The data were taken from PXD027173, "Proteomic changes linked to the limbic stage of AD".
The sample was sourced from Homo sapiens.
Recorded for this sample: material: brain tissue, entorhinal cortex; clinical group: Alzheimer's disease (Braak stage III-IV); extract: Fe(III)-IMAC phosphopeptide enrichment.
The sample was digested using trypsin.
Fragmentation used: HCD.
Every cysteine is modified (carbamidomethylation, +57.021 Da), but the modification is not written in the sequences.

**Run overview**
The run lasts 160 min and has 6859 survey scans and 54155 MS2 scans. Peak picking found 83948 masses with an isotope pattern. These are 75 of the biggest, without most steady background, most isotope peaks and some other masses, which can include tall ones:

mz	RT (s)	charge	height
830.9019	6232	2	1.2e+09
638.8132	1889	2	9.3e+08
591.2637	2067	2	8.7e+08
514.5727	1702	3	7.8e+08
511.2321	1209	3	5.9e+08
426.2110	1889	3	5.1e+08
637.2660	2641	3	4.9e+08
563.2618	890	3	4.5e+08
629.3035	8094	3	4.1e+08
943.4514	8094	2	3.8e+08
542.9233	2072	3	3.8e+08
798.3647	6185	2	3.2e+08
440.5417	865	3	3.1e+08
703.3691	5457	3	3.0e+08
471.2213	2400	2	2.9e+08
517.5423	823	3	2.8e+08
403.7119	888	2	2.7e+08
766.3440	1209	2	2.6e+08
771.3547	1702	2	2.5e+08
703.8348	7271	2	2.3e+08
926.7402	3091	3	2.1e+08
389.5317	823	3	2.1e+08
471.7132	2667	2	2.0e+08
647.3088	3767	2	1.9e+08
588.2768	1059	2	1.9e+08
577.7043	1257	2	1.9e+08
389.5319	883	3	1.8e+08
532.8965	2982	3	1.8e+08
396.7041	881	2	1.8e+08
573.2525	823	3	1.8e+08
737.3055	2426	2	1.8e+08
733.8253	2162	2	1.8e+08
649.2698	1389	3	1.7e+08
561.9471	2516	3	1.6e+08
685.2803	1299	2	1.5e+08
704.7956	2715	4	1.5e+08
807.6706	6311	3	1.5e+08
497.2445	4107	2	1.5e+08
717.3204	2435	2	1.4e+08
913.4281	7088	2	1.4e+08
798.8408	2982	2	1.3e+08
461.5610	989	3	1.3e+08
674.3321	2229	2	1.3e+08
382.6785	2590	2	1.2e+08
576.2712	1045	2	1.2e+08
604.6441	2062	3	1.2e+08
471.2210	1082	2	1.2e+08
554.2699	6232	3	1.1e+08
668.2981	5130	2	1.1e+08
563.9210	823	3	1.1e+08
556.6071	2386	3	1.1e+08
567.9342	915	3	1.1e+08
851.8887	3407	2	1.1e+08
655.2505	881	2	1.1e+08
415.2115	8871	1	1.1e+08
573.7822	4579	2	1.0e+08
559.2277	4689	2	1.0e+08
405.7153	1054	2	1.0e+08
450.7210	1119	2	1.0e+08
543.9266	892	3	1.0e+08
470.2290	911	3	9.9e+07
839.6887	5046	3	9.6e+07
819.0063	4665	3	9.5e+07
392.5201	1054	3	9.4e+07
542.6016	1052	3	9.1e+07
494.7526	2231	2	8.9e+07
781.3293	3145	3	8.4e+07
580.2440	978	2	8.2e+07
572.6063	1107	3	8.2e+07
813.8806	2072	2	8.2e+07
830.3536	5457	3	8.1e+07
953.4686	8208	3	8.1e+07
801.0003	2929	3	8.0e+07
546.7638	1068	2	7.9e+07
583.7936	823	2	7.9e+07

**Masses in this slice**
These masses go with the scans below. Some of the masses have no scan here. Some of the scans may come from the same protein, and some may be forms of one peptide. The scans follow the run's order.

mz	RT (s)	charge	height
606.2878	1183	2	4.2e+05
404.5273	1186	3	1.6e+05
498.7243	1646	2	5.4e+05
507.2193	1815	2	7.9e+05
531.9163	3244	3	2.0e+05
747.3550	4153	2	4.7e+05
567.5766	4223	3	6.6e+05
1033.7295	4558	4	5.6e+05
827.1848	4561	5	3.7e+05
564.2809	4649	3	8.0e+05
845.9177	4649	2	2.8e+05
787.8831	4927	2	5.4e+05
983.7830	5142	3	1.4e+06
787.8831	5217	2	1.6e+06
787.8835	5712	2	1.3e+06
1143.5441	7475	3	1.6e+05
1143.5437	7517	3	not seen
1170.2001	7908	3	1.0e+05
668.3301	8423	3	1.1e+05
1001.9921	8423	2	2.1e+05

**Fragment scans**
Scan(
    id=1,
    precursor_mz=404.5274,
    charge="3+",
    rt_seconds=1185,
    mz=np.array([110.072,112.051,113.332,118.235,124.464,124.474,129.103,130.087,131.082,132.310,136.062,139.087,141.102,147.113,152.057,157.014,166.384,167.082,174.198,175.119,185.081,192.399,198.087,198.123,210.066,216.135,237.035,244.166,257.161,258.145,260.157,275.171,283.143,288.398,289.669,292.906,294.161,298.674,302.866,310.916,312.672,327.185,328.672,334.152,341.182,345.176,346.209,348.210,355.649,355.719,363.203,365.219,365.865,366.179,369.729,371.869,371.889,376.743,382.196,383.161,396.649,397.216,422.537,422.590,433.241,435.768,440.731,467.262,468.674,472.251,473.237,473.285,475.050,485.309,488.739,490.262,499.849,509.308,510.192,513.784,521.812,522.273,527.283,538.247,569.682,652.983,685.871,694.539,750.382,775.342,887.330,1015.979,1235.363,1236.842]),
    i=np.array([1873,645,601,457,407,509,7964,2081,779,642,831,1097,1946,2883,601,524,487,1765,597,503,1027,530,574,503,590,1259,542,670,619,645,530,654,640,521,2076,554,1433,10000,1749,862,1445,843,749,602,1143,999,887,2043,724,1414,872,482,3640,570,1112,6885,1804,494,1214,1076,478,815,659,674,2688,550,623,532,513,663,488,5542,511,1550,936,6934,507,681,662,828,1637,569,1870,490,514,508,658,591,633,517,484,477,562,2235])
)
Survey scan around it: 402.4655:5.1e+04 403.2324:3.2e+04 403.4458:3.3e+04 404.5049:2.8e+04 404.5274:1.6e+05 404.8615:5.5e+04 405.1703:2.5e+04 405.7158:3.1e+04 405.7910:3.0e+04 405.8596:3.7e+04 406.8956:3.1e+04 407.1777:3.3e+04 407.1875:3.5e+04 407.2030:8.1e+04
Fragment annotation: y1-H2O = 129.103; y1-NH3 = 130.087; y1 = 147.113; b2-H2O = 198.123; b2 = 216.135; y2-H2O = 257.161; y2-NH3 = 258.145; y2 = 275.171; y6^2+ = 294.161; b6-H3PO4^2+ = 312.672; y7-H3PO4^2+ = 328.672; b7-H3PO4^2+ = 341.182; b3 = 345.176; y3 = 346.209; p-H3PO4^3+ = 371.869; y4 = 433.241; y5-H2O = 472.251; y5-NH3 = 473.237; y5 = 490.262; y10-H3PO4^2+ = 513.784; b5-H3PO4 = 527.283
Candidate: SKELS(+79.97)PGSAQK
Confidence in the match: secure
Other possibilities: none found
From: Rho GTPase-activating protein 44 (ARHGAP44, Q17R89)

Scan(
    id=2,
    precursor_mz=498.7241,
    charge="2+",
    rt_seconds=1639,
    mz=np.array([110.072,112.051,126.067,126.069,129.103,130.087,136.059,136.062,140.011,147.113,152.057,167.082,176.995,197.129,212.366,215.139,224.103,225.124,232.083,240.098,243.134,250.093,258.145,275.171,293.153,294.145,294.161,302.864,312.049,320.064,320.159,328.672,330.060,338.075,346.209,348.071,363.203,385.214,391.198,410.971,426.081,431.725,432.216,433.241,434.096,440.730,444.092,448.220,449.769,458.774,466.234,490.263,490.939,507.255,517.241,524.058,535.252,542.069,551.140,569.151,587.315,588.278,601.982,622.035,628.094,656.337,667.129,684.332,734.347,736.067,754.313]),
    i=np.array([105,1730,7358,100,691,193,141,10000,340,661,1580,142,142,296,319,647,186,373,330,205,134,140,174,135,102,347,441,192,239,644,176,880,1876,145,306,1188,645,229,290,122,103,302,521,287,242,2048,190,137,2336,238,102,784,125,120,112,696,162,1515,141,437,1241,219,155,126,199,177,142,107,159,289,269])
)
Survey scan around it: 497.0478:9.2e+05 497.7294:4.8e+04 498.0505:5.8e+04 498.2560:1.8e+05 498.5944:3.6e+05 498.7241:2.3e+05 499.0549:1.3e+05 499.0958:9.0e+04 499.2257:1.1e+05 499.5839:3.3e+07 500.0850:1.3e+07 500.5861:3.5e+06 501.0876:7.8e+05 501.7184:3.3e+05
Relative to scan 1, this peptide measures about 215.13 Da lighter. Recurring here: scan 1's y1, y2, y3, y4, y5 and y6^2+.
Fragment annotation: y1-H2O = 129.103; y1-NH3 = 130.087; y1 = 147.113; a2 = 215.139; b2-H2O = 225.124; b2 = 243.134; y2-NH3 = 258.145; y2 = 275.171; y6^2+ = 294.161; y7-H3PO4^2+ = 328.672; y3 = 346.209; y8-H3PO4^2+ = 385.214; y4 = 433.241; b5-H3PO4 = 466.234; y5 = 490.263; y6 = 587.315; y7-H3PO4 = 656.337; y7 = 754.313
Candidate: ELS(+79.97)PGSAQK
Confidence in the match: probable
Other possibilities: none found
From: Rho GTPase-activating protein 44 (ARHGAP44, Q17R89)

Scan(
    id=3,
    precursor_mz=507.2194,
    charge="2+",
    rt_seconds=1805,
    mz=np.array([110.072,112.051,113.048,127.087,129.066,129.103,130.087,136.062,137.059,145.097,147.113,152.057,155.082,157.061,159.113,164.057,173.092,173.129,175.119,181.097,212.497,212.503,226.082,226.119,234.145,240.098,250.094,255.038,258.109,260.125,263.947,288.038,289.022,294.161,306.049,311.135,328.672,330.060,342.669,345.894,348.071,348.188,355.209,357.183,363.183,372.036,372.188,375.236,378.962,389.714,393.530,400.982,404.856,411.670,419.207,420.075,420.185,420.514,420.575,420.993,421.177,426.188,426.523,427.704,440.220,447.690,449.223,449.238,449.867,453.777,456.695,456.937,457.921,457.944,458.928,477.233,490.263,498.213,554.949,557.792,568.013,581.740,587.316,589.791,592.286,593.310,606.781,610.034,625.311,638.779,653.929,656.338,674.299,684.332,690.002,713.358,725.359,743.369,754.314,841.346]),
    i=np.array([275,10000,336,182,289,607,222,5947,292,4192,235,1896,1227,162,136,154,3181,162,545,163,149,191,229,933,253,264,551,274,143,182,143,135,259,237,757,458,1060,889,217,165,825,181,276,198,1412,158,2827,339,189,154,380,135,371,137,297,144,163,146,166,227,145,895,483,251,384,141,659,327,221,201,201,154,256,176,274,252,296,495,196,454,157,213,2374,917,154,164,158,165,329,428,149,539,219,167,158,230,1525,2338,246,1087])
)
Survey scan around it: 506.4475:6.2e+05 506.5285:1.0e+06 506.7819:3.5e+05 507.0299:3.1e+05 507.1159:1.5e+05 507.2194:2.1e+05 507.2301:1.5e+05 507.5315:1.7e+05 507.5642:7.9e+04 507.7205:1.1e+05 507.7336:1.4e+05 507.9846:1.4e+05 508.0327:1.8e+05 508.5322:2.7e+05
Fragment annotation: a2 = 145.097; b2-H2O = 155.082; b2 = 173.092; y1 = 175.119; b3 = 260.125; y5^2+ = 294.161; y6-H3PO4^2+ = 328.672; y7-H3PO4^2+ = 372.188; y3 = 375.236; y7^2+ = 421.177; y8-H2O^2+ = 447.690; y8^2+ = 456.695; y4 = 490.263; p-H2O^2+ = 498.213; y5 = 587.316; y6-H3PO4 = 656.338; y7-H3PO4 = 743.369; y6 = 754.314; y7 = 841.346
Candidate: TASS(+79.97)PDSLR
Confidence in the match: secure
Other possibilities: none found
From: Plexin-A1 (PLXNA1, Q9UIW2) (or a close relative)

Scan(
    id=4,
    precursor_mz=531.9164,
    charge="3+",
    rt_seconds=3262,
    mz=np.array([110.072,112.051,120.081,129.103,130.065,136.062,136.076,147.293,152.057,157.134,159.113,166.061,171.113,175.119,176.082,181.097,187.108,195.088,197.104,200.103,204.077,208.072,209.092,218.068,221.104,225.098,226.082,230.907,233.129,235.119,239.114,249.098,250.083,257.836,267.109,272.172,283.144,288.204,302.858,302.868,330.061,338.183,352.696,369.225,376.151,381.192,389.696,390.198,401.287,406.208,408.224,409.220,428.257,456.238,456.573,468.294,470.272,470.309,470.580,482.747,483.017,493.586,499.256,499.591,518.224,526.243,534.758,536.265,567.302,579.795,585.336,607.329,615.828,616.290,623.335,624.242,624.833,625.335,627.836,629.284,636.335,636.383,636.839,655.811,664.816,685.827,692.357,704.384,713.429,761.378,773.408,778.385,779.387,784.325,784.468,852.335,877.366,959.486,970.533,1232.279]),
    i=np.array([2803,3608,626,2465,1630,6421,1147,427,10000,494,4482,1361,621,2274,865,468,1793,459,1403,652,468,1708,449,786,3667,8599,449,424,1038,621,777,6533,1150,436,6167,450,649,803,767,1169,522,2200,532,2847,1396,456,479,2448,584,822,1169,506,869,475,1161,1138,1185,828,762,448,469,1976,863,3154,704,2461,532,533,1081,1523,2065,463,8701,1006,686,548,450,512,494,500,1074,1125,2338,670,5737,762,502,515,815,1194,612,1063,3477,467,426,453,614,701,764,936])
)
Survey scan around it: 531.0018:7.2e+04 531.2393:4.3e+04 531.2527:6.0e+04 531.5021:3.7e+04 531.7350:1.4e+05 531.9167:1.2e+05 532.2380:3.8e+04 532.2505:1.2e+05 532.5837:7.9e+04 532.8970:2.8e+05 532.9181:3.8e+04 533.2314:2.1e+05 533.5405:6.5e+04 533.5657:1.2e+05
Fragment annotation: Imm-H = 110.072; y1 = 175.119; a2 = 197.104; b2 = 225.098; y2 = 272.172; b3 = 338.183; y6^2+ = 352.696; y3 = 369.225; b4 = 409.220; y4 = 470.272; p-H3PO4^3+ = 499.256; p-NH3^3+ = 526.243; y10-H3PO4^2+ = 579.795; y5 = 607.329; y11-H3PO4^2+ = 636.335; y6 = 704.384; y7-H3PO4 = 773.408; y8-H3PO4 = 959.486
Candidate: SHIAQWS(+79.97)PHTPPR
Confidence in the match: secure
Other possibilities: none found
From: Interleukin-6 receptor subunit beta (IL6ST, P40189)

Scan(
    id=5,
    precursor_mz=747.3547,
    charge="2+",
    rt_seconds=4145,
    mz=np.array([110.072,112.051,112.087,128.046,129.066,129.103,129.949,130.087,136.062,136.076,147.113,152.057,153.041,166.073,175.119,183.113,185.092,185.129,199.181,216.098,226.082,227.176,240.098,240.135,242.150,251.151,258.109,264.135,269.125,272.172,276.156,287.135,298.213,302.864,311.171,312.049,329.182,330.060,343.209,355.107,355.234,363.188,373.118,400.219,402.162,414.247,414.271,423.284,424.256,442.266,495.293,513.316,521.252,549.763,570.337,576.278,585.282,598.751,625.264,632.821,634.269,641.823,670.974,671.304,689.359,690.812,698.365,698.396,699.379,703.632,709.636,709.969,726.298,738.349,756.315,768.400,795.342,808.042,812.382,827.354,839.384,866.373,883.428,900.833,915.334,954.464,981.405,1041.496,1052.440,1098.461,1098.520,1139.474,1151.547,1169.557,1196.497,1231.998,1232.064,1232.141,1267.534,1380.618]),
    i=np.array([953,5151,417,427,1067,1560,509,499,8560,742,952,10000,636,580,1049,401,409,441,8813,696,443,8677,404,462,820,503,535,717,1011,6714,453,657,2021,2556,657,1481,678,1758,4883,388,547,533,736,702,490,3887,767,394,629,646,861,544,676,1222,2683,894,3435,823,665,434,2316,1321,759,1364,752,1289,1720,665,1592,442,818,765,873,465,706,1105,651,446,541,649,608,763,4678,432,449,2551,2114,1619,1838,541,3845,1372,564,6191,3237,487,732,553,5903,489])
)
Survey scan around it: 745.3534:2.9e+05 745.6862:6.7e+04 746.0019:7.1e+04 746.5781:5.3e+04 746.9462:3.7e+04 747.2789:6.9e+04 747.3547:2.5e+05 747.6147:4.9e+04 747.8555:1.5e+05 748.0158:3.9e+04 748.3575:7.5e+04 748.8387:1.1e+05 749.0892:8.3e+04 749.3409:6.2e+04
Fragment annotation: Imm-R-NH3 = 112.087; internal AG = 129.066; y1 = 175.119; internal LA = 185.129; a2 = 199.181; internal AGS = 216.098; b2 = 227.176; internal AAP = 240.135; internal LAG = 242.150; y2 = 272.172; internal AGSA = 287.135; b3 = 298.213; internal LAGS = 329.182; y3 = 343.209; b4 = 355.234; y4 = 414.247; a5 = 414.271; b5-H2O = 424.256; b5 = 442.266; b6-H2O = 495.293; y5 = 513.316; y11-H3PO4^2+ = 521.252; y12-H3PO4^2+ = 549.763; y6 = 570.337; y13-H3PO4^2+ = 585.282; y12^2+ = 598.751; y13-H2O^2+ = 625.264; y13^2+ = 634.269; y14-H3PO4^2+ = 641.823; y14^2+ = 690.812; p-H3PO4^2+ = 698.365; y7 = 699.379; p-H2O^2+ = 738.349; y8-H3PO4 = 768.400; y8 = 866.373; y10-H3PO4 = 954.464; y11-H3PO4 = 1041.496; y10 = 1052.440; y12-H3PO4 = 1098.520; y11 = 1139.474; y13-H3PO4 = 1169.557; y12 = 1196.497; y13 = 1267.534; y14 = 1380.618
Candidate: ILAGSADS(+79.97)EGVAAPR
Confidence in the match: secure
Other possibilities: none found
From: ProSAAS (PCSK1N, Q9UHG2)

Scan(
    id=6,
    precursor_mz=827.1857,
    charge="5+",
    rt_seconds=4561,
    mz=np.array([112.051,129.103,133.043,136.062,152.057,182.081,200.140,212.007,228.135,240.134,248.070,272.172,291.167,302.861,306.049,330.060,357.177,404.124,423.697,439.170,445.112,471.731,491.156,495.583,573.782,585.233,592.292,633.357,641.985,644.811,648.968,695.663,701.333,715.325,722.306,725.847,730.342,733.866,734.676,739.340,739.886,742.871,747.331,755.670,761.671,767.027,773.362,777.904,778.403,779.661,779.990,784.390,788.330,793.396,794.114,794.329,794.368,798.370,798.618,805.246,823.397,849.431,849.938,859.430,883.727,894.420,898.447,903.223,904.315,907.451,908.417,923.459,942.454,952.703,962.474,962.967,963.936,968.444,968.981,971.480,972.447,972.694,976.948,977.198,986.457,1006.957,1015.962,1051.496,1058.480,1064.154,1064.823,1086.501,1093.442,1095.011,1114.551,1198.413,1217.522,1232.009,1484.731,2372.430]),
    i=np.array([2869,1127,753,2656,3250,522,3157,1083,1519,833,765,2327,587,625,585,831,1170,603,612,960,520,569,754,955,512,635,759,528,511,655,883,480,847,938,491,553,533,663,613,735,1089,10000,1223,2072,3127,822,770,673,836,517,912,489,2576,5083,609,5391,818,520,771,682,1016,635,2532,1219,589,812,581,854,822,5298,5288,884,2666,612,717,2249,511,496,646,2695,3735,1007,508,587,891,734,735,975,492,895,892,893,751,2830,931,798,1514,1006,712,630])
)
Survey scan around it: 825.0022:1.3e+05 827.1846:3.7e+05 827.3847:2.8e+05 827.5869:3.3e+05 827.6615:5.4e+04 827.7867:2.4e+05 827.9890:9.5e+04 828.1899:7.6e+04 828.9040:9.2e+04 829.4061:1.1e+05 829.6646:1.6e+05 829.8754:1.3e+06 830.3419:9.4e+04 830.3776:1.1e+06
Fragment annotation: y1-H2O = 129.103; Imm-C(cam) = 133.043; a2 = 200.140; b2 = 228.135; internal SC = 248.070; y3 = 291.167; b3 = 357.177; internal CQD = 404.124; b9^2+ = 471.731; internal SCQD = 491.156; y14^3+ = 495.583; y11-H2O^2+ = 592.292; y6 = 633.357; y12^2+ = 644.811; y19^3+ = 701.333; y20^3+ = 730.342; y14-H2O^2+ = 733.866; y14^2+ = 742.871; y15-H2O^2+ = 784.390; y15^2+ = 793.396; y8 = 849.431; y16^2+ = 849.938; b17-H3PO4^2+ = 859.430; y17-H2O^2+ = 898.447; y17^2+ = 907.451; b17^2+ = 908.417; b18-H3PO4^2+ = 923.459; b9 = 942.454; y18-H2O^2+ = 962.474; y18-NH3^2+ = 962.967; b18-NH3^2+ = 963.936; y18^2+ = 971.480; b18^2+ = 972.447; b19-H2O^2+ = 1006.957; b19^2+ = 1015.962; y19^2+ = 1051.496; y29^3+ = 1064.154; y20-NH3^2+ = 1086.501; y20^2+ = 1095.011; b22^2+ = 1217.522; y14 = 1484.731
Candidate: NIEKPSGTDPAGRDS(+79.97)PIQSCQDLTPVSHSQSETQLGSK
Confidence in the match: probable
Other possibilities: none found
From: Netrin receptor DCC (DCC, P43146)

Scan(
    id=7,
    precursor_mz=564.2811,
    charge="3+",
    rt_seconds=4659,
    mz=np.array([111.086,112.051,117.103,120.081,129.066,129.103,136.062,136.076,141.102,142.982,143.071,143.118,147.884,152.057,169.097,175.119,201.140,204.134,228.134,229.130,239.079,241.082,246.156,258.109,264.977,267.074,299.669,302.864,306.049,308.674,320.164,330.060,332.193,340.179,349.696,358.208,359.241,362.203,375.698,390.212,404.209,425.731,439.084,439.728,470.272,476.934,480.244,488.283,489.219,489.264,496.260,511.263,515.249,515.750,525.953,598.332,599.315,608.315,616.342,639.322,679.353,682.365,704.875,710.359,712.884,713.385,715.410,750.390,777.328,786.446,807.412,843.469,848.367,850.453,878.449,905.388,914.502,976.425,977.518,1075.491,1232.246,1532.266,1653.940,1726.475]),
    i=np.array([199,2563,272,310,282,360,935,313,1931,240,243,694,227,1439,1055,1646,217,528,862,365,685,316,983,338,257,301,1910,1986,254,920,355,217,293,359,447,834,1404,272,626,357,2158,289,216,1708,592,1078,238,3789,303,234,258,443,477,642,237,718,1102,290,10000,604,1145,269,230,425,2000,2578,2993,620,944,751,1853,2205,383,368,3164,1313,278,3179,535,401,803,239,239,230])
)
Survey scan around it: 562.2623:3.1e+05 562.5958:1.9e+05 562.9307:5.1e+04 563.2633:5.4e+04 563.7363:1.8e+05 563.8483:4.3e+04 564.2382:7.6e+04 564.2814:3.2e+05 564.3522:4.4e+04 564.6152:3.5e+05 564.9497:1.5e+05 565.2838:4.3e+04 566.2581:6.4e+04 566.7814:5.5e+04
Fragment annotation: internal AG = 129.066; b2-H3PO4 = 169.097; y1 = 175.119; internal VQ = 228.134; y2-NH3 = 229.130; a2 = 239.079; y2 = 246.156; internal QE = 258.109; b2 = 267.074; y5-H2O^2+ = 299.669; y5^2+ = 308.674; b7-H3PO4^2+ = 340.179; y6-NH3^2+ = 349.696; y6^2+ = 358.208; y3 = 359.241; b8-H3PO4^2+ = 375.698; b9-H3PO4^2+ = 404.209; b10-H3PO4^2+ = 439.728; y4-H2O = 470.272; y4 = 488.283; b11-H3PO4^2+ = 489.264; internal PRGEA = 511.263; y5-H2O = 598.332; y5-NH3 = 599.315; b6-H3PO4 = 608.315; y5 = 616.342; b7-H3PO4 = 679.353; y14^2+ = 712.884; y14^2+ 13C = 713.385; y6 = 715.410; b8-H3PO4 = 750.390; b7 = 777.328; y7 = 786.446; b9-H3PO4 = 807.412; y8 = 843.469; b8 = 848.367; b10-H3PO4 = 878.449; b9 = 905.388; y9 = 914.502; b10 = 976.425; b11-H3PO4 = 977.518; b11 = 1075.491
Candidate: S(+79.97)VPRGEAAGAVQELAR
Confidence in the match: secure
Other possibilities: none found
From: ProSAAS (PCSK1N, Q9UHG2)

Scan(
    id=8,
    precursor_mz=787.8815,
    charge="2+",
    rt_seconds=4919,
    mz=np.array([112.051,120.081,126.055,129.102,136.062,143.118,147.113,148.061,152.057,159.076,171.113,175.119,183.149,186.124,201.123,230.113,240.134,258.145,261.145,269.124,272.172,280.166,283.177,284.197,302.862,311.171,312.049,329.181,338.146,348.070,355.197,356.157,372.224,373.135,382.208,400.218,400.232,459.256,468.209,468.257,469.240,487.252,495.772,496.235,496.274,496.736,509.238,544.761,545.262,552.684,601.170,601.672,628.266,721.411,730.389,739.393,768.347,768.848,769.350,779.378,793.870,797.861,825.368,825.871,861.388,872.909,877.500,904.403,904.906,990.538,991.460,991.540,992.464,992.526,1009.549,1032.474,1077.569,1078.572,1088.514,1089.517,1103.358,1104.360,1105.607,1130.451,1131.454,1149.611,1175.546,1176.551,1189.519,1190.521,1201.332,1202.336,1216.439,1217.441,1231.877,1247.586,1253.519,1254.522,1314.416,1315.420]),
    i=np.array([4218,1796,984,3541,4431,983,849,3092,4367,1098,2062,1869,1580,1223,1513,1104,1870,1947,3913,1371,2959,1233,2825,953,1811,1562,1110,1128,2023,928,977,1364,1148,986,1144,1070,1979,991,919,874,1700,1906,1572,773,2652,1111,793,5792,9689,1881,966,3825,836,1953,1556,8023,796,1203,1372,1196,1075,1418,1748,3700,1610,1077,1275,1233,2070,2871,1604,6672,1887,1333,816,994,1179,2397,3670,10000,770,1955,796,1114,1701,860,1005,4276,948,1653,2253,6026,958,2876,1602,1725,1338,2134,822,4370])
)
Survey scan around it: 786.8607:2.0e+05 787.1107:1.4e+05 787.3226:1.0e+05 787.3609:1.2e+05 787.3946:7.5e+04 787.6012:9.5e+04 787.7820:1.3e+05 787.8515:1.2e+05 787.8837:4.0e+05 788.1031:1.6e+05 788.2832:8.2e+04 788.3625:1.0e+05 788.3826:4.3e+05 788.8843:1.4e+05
Fragment annotation: a2 = 143.118; b2 = 171.113; y1 = 175.119; b3-H2O = 240.134; b3 = 258.145; y2 = 272.172; b4-H2O = 311.171; b4 = 329.181; a5 = 372.224; b5-H2O = 382.208; b5 = 400.218; y4 = 400.232; a6 = 459.256; b6-H2O = 469.240; b6 = 487.252; y10-H3PO4^2+ = 495.772; y9^2+ = 496.235; y10^2+ = 544.761; y10-H3PO4 = 990.538; y9 = 991.460; y9 13C = 992.464; y10 = 1088.514
Candidate: GLSAASPPLAET(+79.97)GAPR
Confidence in the match: secure
Other possibilities: none found
From: ProSAAS (PCSK1N, Q9UHG2)

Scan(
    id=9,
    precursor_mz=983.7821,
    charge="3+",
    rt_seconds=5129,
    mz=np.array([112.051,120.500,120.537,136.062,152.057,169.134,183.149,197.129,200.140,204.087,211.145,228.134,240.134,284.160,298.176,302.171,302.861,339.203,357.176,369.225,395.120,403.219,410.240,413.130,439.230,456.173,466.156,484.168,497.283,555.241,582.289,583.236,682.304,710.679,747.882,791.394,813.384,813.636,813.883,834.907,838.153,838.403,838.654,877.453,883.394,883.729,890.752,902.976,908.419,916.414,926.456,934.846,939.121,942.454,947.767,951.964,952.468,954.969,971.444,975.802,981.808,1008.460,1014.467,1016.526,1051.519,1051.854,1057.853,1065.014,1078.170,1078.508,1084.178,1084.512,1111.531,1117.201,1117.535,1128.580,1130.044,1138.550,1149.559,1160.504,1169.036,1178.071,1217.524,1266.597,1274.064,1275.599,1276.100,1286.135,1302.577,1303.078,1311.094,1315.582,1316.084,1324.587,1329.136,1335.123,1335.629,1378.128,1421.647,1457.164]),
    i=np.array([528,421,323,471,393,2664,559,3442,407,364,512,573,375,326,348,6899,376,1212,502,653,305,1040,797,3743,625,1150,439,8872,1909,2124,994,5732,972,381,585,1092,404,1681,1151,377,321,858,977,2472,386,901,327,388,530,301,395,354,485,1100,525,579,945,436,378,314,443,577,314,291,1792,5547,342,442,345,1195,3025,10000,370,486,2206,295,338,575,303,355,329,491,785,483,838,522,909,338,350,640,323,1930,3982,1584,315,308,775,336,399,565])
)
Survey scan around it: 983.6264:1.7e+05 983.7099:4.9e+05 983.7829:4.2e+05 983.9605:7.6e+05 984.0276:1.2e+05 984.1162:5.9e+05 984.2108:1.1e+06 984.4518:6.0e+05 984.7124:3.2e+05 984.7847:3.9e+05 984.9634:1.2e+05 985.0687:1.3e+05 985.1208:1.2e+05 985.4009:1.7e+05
Relative to scan 6, the neutral mass is about 1182.57 Da lighter. The peaks in common include that scan's b2, b3, b9, b17^2+ and b22^2+. Moved by the same mass: that scan's y14 to 302.171 (y3 here).
Fragment annotation: a2 = 200.140; b2 = 228.134; y3-H2O = 284.160; y3 = 302.171; b3 = 357.176; y4 = 403.219; b17^2+ = 908.419; b9 = 942.454; b12-H2O = 1149.559; b22^2+ = 1217.524; b23^2+ = 1274.064; b24-H3PO4^2+ = 1275.599; b24-H3PO4^2+ 13C = 1276.100; b24-H2O^2+ = 1315.582; b24-NH3^2+ = 1316.084; b24^2+ = 1324.587
Candidate: NIEKPSGTDPAGRDS(+79.97)PIQSCQDLTPVS
Confidence in the match: favoured
Other possibilities: NIEKPSGTDPAGRDSPIQS(+79.97)CQDLTPVS (outside chance)
The peaks do not settle the modification site.
From: Netrin receptor DCC (DCC, P43146)

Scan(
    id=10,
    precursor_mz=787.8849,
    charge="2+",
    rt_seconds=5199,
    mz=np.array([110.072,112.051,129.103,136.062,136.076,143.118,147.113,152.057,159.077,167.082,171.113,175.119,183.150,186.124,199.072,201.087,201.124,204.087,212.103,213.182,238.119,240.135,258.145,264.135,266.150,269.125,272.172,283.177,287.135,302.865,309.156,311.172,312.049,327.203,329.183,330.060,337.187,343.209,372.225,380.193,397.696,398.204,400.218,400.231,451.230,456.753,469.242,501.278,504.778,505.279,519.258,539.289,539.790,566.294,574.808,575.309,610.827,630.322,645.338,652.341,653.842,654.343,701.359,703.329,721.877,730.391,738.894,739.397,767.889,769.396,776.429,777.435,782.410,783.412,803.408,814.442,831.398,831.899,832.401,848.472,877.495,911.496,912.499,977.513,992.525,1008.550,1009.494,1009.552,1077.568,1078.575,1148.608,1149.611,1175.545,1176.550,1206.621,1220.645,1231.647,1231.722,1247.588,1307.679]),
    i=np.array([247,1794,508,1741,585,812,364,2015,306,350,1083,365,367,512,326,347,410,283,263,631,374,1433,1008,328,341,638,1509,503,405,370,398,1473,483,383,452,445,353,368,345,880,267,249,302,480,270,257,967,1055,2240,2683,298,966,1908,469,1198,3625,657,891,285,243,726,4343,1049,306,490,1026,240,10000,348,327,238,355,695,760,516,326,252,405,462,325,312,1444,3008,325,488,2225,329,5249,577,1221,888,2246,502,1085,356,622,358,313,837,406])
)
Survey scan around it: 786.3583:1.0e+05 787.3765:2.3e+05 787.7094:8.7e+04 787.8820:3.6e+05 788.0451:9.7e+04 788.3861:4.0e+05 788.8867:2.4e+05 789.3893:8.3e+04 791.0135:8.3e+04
Same precursor as scan 8, but 5 min later. A modification may sit on another residue here, which would move the fragments between the two sites. The peaks in common include that scan's b2, b3, b4, b5, y1, y2 and y4.
Fragment annotation: a2 = 143.118; b2 = 171.113; y1 = 175.119; b3-H2O = 240.135; b3 = 258.145; y2 = 272.172; b4-H2O = 311.172; b4 = 329.183; y3 = 343.209; a5 = 372.225; b5 = 400.218; y4 = 400.231; b6-H3PO4 = 469.242; y5 = 501.278; y10^2+ = 504.778; y10^2+ 13C = 505.279; y11-H3PO4^2+ = 539.289; b7-H3PO4 = 566.294; y12-H3PO4^2+ = 574.808; y6 = 630.322; y14-H3PO4^2+ = 653.842; y7 = 701.359; p-H3PO4^2+ = 738.894; b9-H3PO4 = 776.429; y8 = 814.442; y9 = 911.496; y10 = 1008.550; b12-H3PO4 = 1077.568; y12-H3PO4 = 1148.608; b12 = 1175.545
Candidate: GLSAAS(+79.97)PPLAETGAPR
Confidence in the match: secure
Other possibilities: none found
From: ProSAAS (PCSK1N, Q9UHG2)

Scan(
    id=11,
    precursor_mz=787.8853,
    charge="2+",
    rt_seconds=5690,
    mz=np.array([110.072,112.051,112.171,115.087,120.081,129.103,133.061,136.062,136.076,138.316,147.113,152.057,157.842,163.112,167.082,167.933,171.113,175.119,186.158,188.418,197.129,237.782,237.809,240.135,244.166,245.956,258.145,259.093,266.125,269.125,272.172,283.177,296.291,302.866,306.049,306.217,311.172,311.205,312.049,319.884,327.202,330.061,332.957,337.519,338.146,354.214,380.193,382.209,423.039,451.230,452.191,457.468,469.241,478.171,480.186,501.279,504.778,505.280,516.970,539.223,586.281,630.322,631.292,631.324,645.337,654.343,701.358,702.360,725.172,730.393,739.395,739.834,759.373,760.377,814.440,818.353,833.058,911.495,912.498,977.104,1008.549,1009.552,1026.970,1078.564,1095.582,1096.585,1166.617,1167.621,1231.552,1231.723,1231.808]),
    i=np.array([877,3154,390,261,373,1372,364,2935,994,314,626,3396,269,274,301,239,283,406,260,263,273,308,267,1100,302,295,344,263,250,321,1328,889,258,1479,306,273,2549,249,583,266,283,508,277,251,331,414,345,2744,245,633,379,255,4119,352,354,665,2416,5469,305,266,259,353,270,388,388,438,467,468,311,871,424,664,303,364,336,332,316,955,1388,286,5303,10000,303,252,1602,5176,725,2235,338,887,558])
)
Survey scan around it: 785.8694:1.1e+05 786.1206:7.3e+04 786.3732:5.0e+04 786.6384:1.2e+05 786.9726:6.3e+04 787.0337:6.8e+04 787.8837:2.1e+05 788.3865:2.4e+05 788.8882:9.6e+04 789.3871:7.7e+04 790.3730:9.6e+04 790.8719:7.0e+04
Same precursor as scan 10, but 8 min later. A modification may sit on another residue here, which would move the fragments between the two sites. Shared peaks include that scan's y2, y5, y6, y7, y8, y9, y10 and y10^2+.
Fragment annotation: b2 = 171.113; y1 = 175.119; b3-H3PO4 = 240.135; y2 = 272.172; b4-H3PO4 = 311.172; b5-H3PO4 = 382.209; a5 = 452.191; b6-H3PO4 = 469.241; b5 = 480.186; y5 = 501.279; y10^2+ = 504.778; y6 = 630.322; y7 = 701.358; y15^2+ = 759.373; y8 = 814.440; y9 = 911.495; y10 = 1008.549; y11-NH3 = 1078.564; y11 = 1095.582; y12 = 1166.617
Candidate: GLS(+79.97)AASPPLAETGAPR
Confidence in the match: secure
Other possibilities: none found
From: ProSAAS (PCSK1N, Q9UHG2)

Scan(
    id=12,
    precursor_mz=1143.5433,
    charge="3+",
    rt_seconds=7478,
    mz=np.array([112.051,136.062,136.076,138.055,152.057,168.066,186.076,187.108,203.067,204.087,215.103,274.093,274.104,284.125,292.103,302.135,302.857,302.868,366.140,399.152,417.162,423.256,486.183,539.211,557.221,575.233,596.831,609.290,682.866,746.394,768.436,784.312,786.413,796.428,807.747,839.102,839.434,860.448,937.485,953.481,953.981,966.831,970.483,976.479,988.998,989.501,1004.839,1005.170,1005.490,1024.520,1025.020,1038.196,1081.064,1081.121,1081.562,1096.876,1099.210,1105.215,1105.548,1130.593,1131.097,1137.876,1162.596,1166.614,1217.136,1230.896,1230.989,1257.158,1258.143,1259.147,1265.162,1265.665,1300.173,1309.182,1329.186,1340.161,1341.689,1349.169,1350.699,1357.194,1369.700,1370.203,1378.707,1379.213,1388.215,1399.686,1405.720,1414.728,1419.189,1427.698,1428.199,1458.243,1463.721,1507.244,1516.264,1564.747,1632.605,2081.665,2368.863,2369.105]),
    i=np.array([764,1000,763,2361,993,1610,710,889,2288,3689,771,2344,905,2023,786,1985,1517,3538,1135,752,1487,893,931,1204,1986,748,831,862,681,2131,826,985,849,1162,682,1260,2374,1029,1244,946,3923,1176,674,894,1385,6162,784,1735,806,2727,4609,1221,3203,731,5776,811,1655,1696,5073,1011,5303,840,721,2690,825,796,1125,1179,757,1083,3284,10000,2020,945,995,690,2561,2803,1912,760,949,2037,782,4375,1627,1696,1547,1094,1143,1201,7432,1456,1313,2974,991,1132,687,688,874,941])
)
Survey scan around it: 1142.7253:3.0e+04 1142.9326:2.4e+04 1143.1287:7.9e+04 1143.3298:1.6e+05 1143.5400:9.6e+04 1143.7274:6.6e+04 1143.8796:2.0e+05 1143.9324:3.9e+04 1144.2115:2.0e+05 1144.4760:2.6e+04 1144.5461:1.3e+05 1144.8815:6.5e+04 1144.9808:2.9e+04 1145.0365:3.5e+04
Fragment annotation: b2 = 203.067; b3-H2O = 284.125; b3 = 302.135; b4-H2O = 399.152; b4 = 417.162; b5-H2O = 486.183; b6-H2O = 557.221; b6 = 575.233; y13^2+ = 596.831; y18^2+ = 746.394; y8 = 768.436; y20^2+ = 860.448; y22^2+ = 953.481; y23^2+ = 988.998; y24^2+ = 1024.520; y24^2+ 13C = 1025.020; y25^2+ = 1081.064; y25^2+ 13C = 1081.562; y26^2+ = 1130.593; p-NH3^3+ = 1137.876; y29^2+ = 1265.162; y30-NH3^2+ = 1340.161; y32-H3PO4^2+ = 1378.707; y32-NH3^2+ = 1419.189; y32^2+ = 1427.698
Candidate: DSVDSAGTS(+79.97)PTAVLAAGEEVGAGGGPGGGRPGAGTPLR
Confidence in the match: favoured
Other possibilities: DSVDSAGT(+79.97)SPTAVLAAGEEVGAGGGPGGGRPGAGTPLR (outside chance)
The peaks do not settle the modification site.
From: Tumor protein p63-regulated gene 1-like protein (TPRG1L, Q5T0D9)

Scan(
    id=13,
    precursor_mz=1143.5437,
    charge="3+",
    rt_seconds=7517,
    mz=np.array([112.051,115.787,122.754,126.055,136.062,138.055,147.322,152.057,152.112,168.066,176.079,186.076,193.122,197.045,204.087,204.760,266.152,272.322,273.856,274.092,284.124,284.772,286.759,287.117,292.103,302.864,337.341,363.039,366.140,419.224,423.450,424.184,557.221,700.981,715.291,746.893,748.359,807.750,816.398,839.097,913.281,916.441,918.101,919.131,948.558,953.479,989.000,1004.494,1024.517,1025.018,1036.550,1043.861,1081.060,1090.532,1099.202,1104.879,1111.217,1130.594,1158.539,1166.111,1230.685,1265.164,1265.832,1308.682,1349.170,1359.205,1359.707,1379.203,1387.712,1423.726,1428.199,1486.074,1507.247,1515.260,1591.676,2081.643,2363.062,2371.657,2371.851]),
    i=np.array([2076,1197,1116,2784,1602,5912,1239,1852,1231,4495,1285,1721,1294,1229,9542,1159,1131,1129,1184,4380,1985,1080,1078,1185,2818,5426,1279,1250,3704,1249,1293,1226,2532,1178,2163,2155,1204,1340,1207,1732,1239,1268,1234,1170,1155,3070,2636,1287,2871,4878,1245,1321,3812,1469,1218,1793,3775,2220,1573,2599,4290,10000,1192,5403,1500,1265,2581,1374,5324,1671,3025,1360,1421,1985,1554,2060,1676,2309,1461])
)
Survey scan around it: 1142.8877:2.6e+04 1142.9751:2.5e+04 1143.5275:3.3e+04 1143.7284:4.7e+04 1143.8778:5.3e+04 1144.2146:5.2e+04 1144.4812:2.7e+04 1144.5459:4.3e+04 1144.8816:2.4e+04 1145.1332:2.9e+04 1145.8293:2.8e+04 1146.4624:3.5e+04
Fragment annotation: b3-H2O = 284.124; b6-H3PO4 = 557.221; b8-H3PO4 = 715.291; y22^2+ = 953.479; y23^2+ = 989.000; y24^2+ = 1024.517; y24^2+ 13C = 1025.018; y25^2+ = 1081.060; y26^2+ = 1130.594; y27^2+ = 1166.111; y29^2+ = 1265.164; y30^2+ = 1308.682; y31^2+ = 1359.205; y31^2+ 13C = 1359.707; y32-NH3^2+ = 1379.203; y32^2+ = 1387.712; y35-H3PO4^2+ = 1515.260
Candidate: DSVDS(+79.97)AGTSPTAVLAAGEEVGAGGGPGGGRPGAGTPLR
Confidence in the match: favoured
Other possibilities: DS(+79.97)VDSAGTSPTAVLAAGEEVGAGGGPGGGRPGAGTPLR (outside chance)
The peaks do not settle the modification site.
From: Tumor protein p63-regulated gene 1-like protein (TPRG1L, Q5T0D9)

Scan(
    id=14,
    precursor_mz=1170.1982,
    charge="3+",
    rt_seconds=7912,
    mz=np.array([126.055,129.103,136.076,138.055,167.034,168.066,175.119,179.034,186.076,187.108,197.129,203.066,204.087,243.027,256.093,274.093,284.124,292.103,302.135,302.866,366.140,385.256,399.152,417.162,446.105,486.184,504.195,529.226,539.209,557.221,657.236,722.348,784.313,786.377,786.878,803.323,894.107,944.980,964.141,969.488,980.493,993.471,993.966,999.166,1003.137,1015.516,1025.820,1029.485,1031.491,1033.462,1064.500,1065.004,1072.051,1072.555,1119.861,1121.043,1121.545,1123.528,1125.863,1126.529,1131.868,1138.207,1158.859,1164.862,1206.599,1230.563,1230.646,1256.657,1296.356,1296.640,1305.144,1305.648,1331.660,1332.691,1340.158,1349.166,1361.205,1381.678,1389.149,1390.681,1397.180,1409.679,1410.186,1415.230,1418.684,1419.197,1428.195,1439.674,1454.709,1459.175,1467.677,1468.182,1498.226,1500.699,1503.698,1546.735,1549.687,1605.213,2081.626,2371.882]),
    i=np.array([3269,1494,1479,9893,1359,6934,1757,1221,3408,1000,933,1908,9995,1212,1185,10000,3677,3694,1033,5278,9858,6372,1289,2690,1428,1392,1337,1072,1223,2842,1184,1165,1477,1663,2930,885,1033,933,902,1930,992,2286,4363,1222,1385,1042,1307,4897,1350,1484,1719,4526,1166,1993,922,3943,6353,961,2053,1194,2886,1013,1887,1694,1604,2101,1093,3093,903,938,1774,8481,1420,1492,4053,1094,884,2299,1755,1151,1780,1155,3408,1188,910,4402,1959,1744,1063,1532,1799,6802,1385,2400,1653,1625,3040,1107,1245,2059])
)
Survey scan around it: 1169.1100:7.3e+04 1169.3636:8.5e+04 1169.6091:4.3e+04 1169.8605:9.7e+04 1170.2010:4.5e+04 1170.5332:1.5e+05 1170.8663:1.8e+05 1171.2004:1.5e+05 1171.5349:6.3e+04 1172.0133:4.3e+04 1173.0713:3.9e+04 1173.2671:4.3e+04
Fragment annotation: y1 = 175.119; b2 = 203.066; b3-H2O = 284.124; b3 = 302.135; y3 = 385.256; b4-H2O = 399.152; b4 = 417.162; b5-H2O = 486.184; b5 = 504.195; b6-H2O = 557.221; y16^2+ = 722.348; y18^2+ = 786.377; y18^2+ 13C = 786.878; y22^2+ = 993.471; y22^2+ 13C = 993.966; y24-H3PO4^2+ = 1015.516; y24^2+ = 1064.500; y25-H3PO4^2+ = 1072.051; y25-H3PO4^2+ 13C = 1072.555; y25^2+ = 1121.043; y25^2+ 13C = 1121.545; y29-NH3^2+ = 1296.640; y29^2+ = 1305.144; y32-H3PO4^2+ = 1418.684; y32-NH3^2+ = 1459.175; y32^2+ = 1467.677
Candidate: DSVDSAGTS(+79.97)PTAVLAAGEEVGAGGGPGGGRPGAGT(+79.97)PLR
Confidence in the match: favoured
Other possibilities: DSVDSAGT(+79.97)SPTAVLAAGEEVGAGGGPGGGRPGAGT(+79.97)PLR (outside chance)
The peaks do not settle the modification site.
From: Tumor protein p63-regulated gene 1-like protein (TPRG1L, Q5T0D9)

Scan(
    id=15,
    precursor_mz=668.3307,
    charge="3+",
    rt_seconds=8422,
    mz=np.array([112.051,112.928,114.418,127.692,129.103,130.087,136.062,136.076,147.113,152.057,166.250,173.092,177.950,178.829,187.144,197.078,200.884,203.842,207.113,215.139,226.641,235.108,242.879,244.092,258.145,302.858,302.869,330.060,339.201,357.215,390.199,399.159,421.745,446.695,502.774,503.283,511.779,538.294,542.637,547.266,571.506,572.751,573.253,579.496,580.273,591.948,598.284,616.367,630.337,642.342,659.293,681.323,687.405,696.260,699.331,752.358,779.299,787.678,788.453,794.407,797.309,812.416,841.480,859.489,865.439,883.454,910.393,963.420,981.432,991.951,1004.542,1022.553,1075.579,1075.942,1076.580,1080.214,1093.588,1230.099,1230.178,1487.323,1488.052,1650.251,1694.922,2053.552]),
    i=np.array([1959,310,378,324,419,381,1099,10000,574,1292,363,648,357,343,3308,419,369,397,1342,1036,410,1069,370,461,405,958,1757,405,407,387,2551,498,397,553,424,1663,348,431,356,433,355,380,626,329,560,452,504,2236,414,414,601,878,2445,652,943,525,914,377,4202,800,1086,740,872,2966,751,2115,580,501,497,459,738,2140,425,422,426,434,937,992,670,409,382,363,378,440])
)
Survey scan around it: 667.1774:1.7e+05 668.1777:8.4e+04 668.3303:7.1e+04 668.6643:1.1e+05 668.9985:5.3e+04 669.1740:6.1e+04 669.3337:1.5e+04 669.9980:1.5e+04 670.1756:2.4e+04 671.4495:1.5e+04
Fragment annotation: y1-H2O = 129.103; y1-NH3 = 130.087; Imm-Y = 136.076; y1 = 147.113; internal AT = 173.092; a2 = 187.144; internal AY-CO = 207.113; b2 = 215.139; internal AY = 235.108; internal QD = 244.092; y2-H2O = 258.145; internal ATAL = 357.215; y3 = 390.199; y9-H2O^2+ = 502.774; y4 = 503.283; y9^2+ = 511.779; y10-H2O^2+ = 538.294; b6-H3PO4 = 598.284; y5 = 616.367; y6 = 687.405; b6 = 696.260; b7-H3PO4 = 699.331; b7-H2O = 779.299; y7 = 788.453; b7 = 797.309; b8-H3PO4 = 812.416; y8-H2O = 841.480; y8 = 859.489; b9-H3PO4 = 883.454; b8 = 910.393; b9-H2O = 963.420; b9 = 981.432; y9-H2O = 1004.542; y9 = 1022.553; y10-H2O = 1075.579; y10-H2O 13C = 1076.580; y10 = 1093.588
Candidate: TIS(+79.97)AQDTLAYATALLNEK
Confidence in the match: secure
Other possibilities: none found
From: Ubiquitin carboxyl-terminal hydrolase 24 (USP24, Q9UPU5)

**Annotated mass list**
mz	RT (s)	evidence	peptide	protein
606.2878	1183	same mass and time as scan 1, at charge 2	SKELS(+79.97)PGSAQK	ARHGAP44
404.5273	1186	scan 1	SKELS(+79.97)PGSAQK	ARHGAP44
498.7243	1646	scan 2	ELS(+79.97)PGSAQK	ARHGAP44
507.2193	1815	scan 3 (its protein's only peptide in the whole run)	TASS(+79.97)PDSLR	PLXNA1 (or a close relative) (rests on one peptide)
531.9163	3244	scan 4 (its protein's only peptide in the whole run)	SHIAQWS(+79.97)PHTPPR	IL6ST (rests on one peptide)
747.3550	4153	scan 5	ILAGSADS(+79.97)EGVAAPR	PCSK1N
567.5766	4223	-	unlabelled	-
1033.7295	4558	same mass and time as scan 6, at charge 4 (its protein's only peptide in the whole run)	NIEKPSGTDPAGRDS(+79.97)PIQSCQDLTPVSHSQSETQLGSK	DCC (rests on one peptide)
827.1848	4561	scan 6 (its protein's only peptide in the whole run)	NIEKPSGTDPAGRDS(+79.97)PIQSCQDLTPVSHSQSETQLGSK	DCC (rests on one peptide)
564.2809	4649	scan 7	S(+79.97)VPRGEAAGAVQELAR	PCSK1N
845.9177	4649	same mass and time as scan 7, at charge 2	S(+79.97)VPRGEAAGAVQELAR	PCSK1N
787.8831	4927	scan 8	GLSAASPPLAET(+79.97)GAPR	PCSK1N
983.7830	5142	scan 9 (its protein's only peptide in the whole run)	NIEKPSGTDPAGRDS(+79.97)PIQSCQDLTPVS (site uncertain)	DCC (rests on one peptide)
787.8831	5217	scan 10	GLSAAS(+79.97)PPLAETGAPR	PCSK1N
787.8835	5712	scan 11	GLS(+79.97)AASPPLAETGAPR	PCSK1N
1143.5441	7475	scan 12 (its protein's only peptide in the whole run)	DSVDSAGTS(+79.97)PTAVLAAGEEVGAGGGPGGGRPGAGTPLR (site uncertain)	TPRG1L (rests on one peptide)
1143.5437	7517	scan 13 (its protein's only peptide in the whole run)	DSVDS(+79.97)AGTSPTAVLAAGEEVGAGGGPGGGRPGAGTPLR (site uncertain)	TPRG1L (rests on one peptide)
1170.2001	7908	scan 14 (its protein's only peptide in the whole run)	DSVDSAGTS(+79.97)PTAVLAAGEEVGAGGGPGGGRPGAGT(+79.97)PLR (site uncertain)	TPRG1L (rests on one peptide)
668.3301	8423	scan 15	TIS(+79.97)AQDTLAYATALLNEK	USP24
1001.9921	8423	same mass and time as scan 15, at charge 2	TIS(+79.97)AQDTLAYATALLNEK	USP24

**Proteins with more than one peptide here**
- Scans 1 and 2: 2 peptides of Rho GTPase-activating protein 44 (ARHGAP44, Q17R89). These scans cover residues 592-602 of its 818 residues.
- Scans 5, 7, 8, 10 and 11: 3 peptides of ProSAAS (PCSK1N, Q9UHG2). These scans cover residues 42-57, 62-77 and 202-216 of its 260 residues.
- Scans 6 and 9: 2 peptides of Netrin receptor DCC (DCC, P43146). These scans cover residues 1164-1201 of its 1447 residues.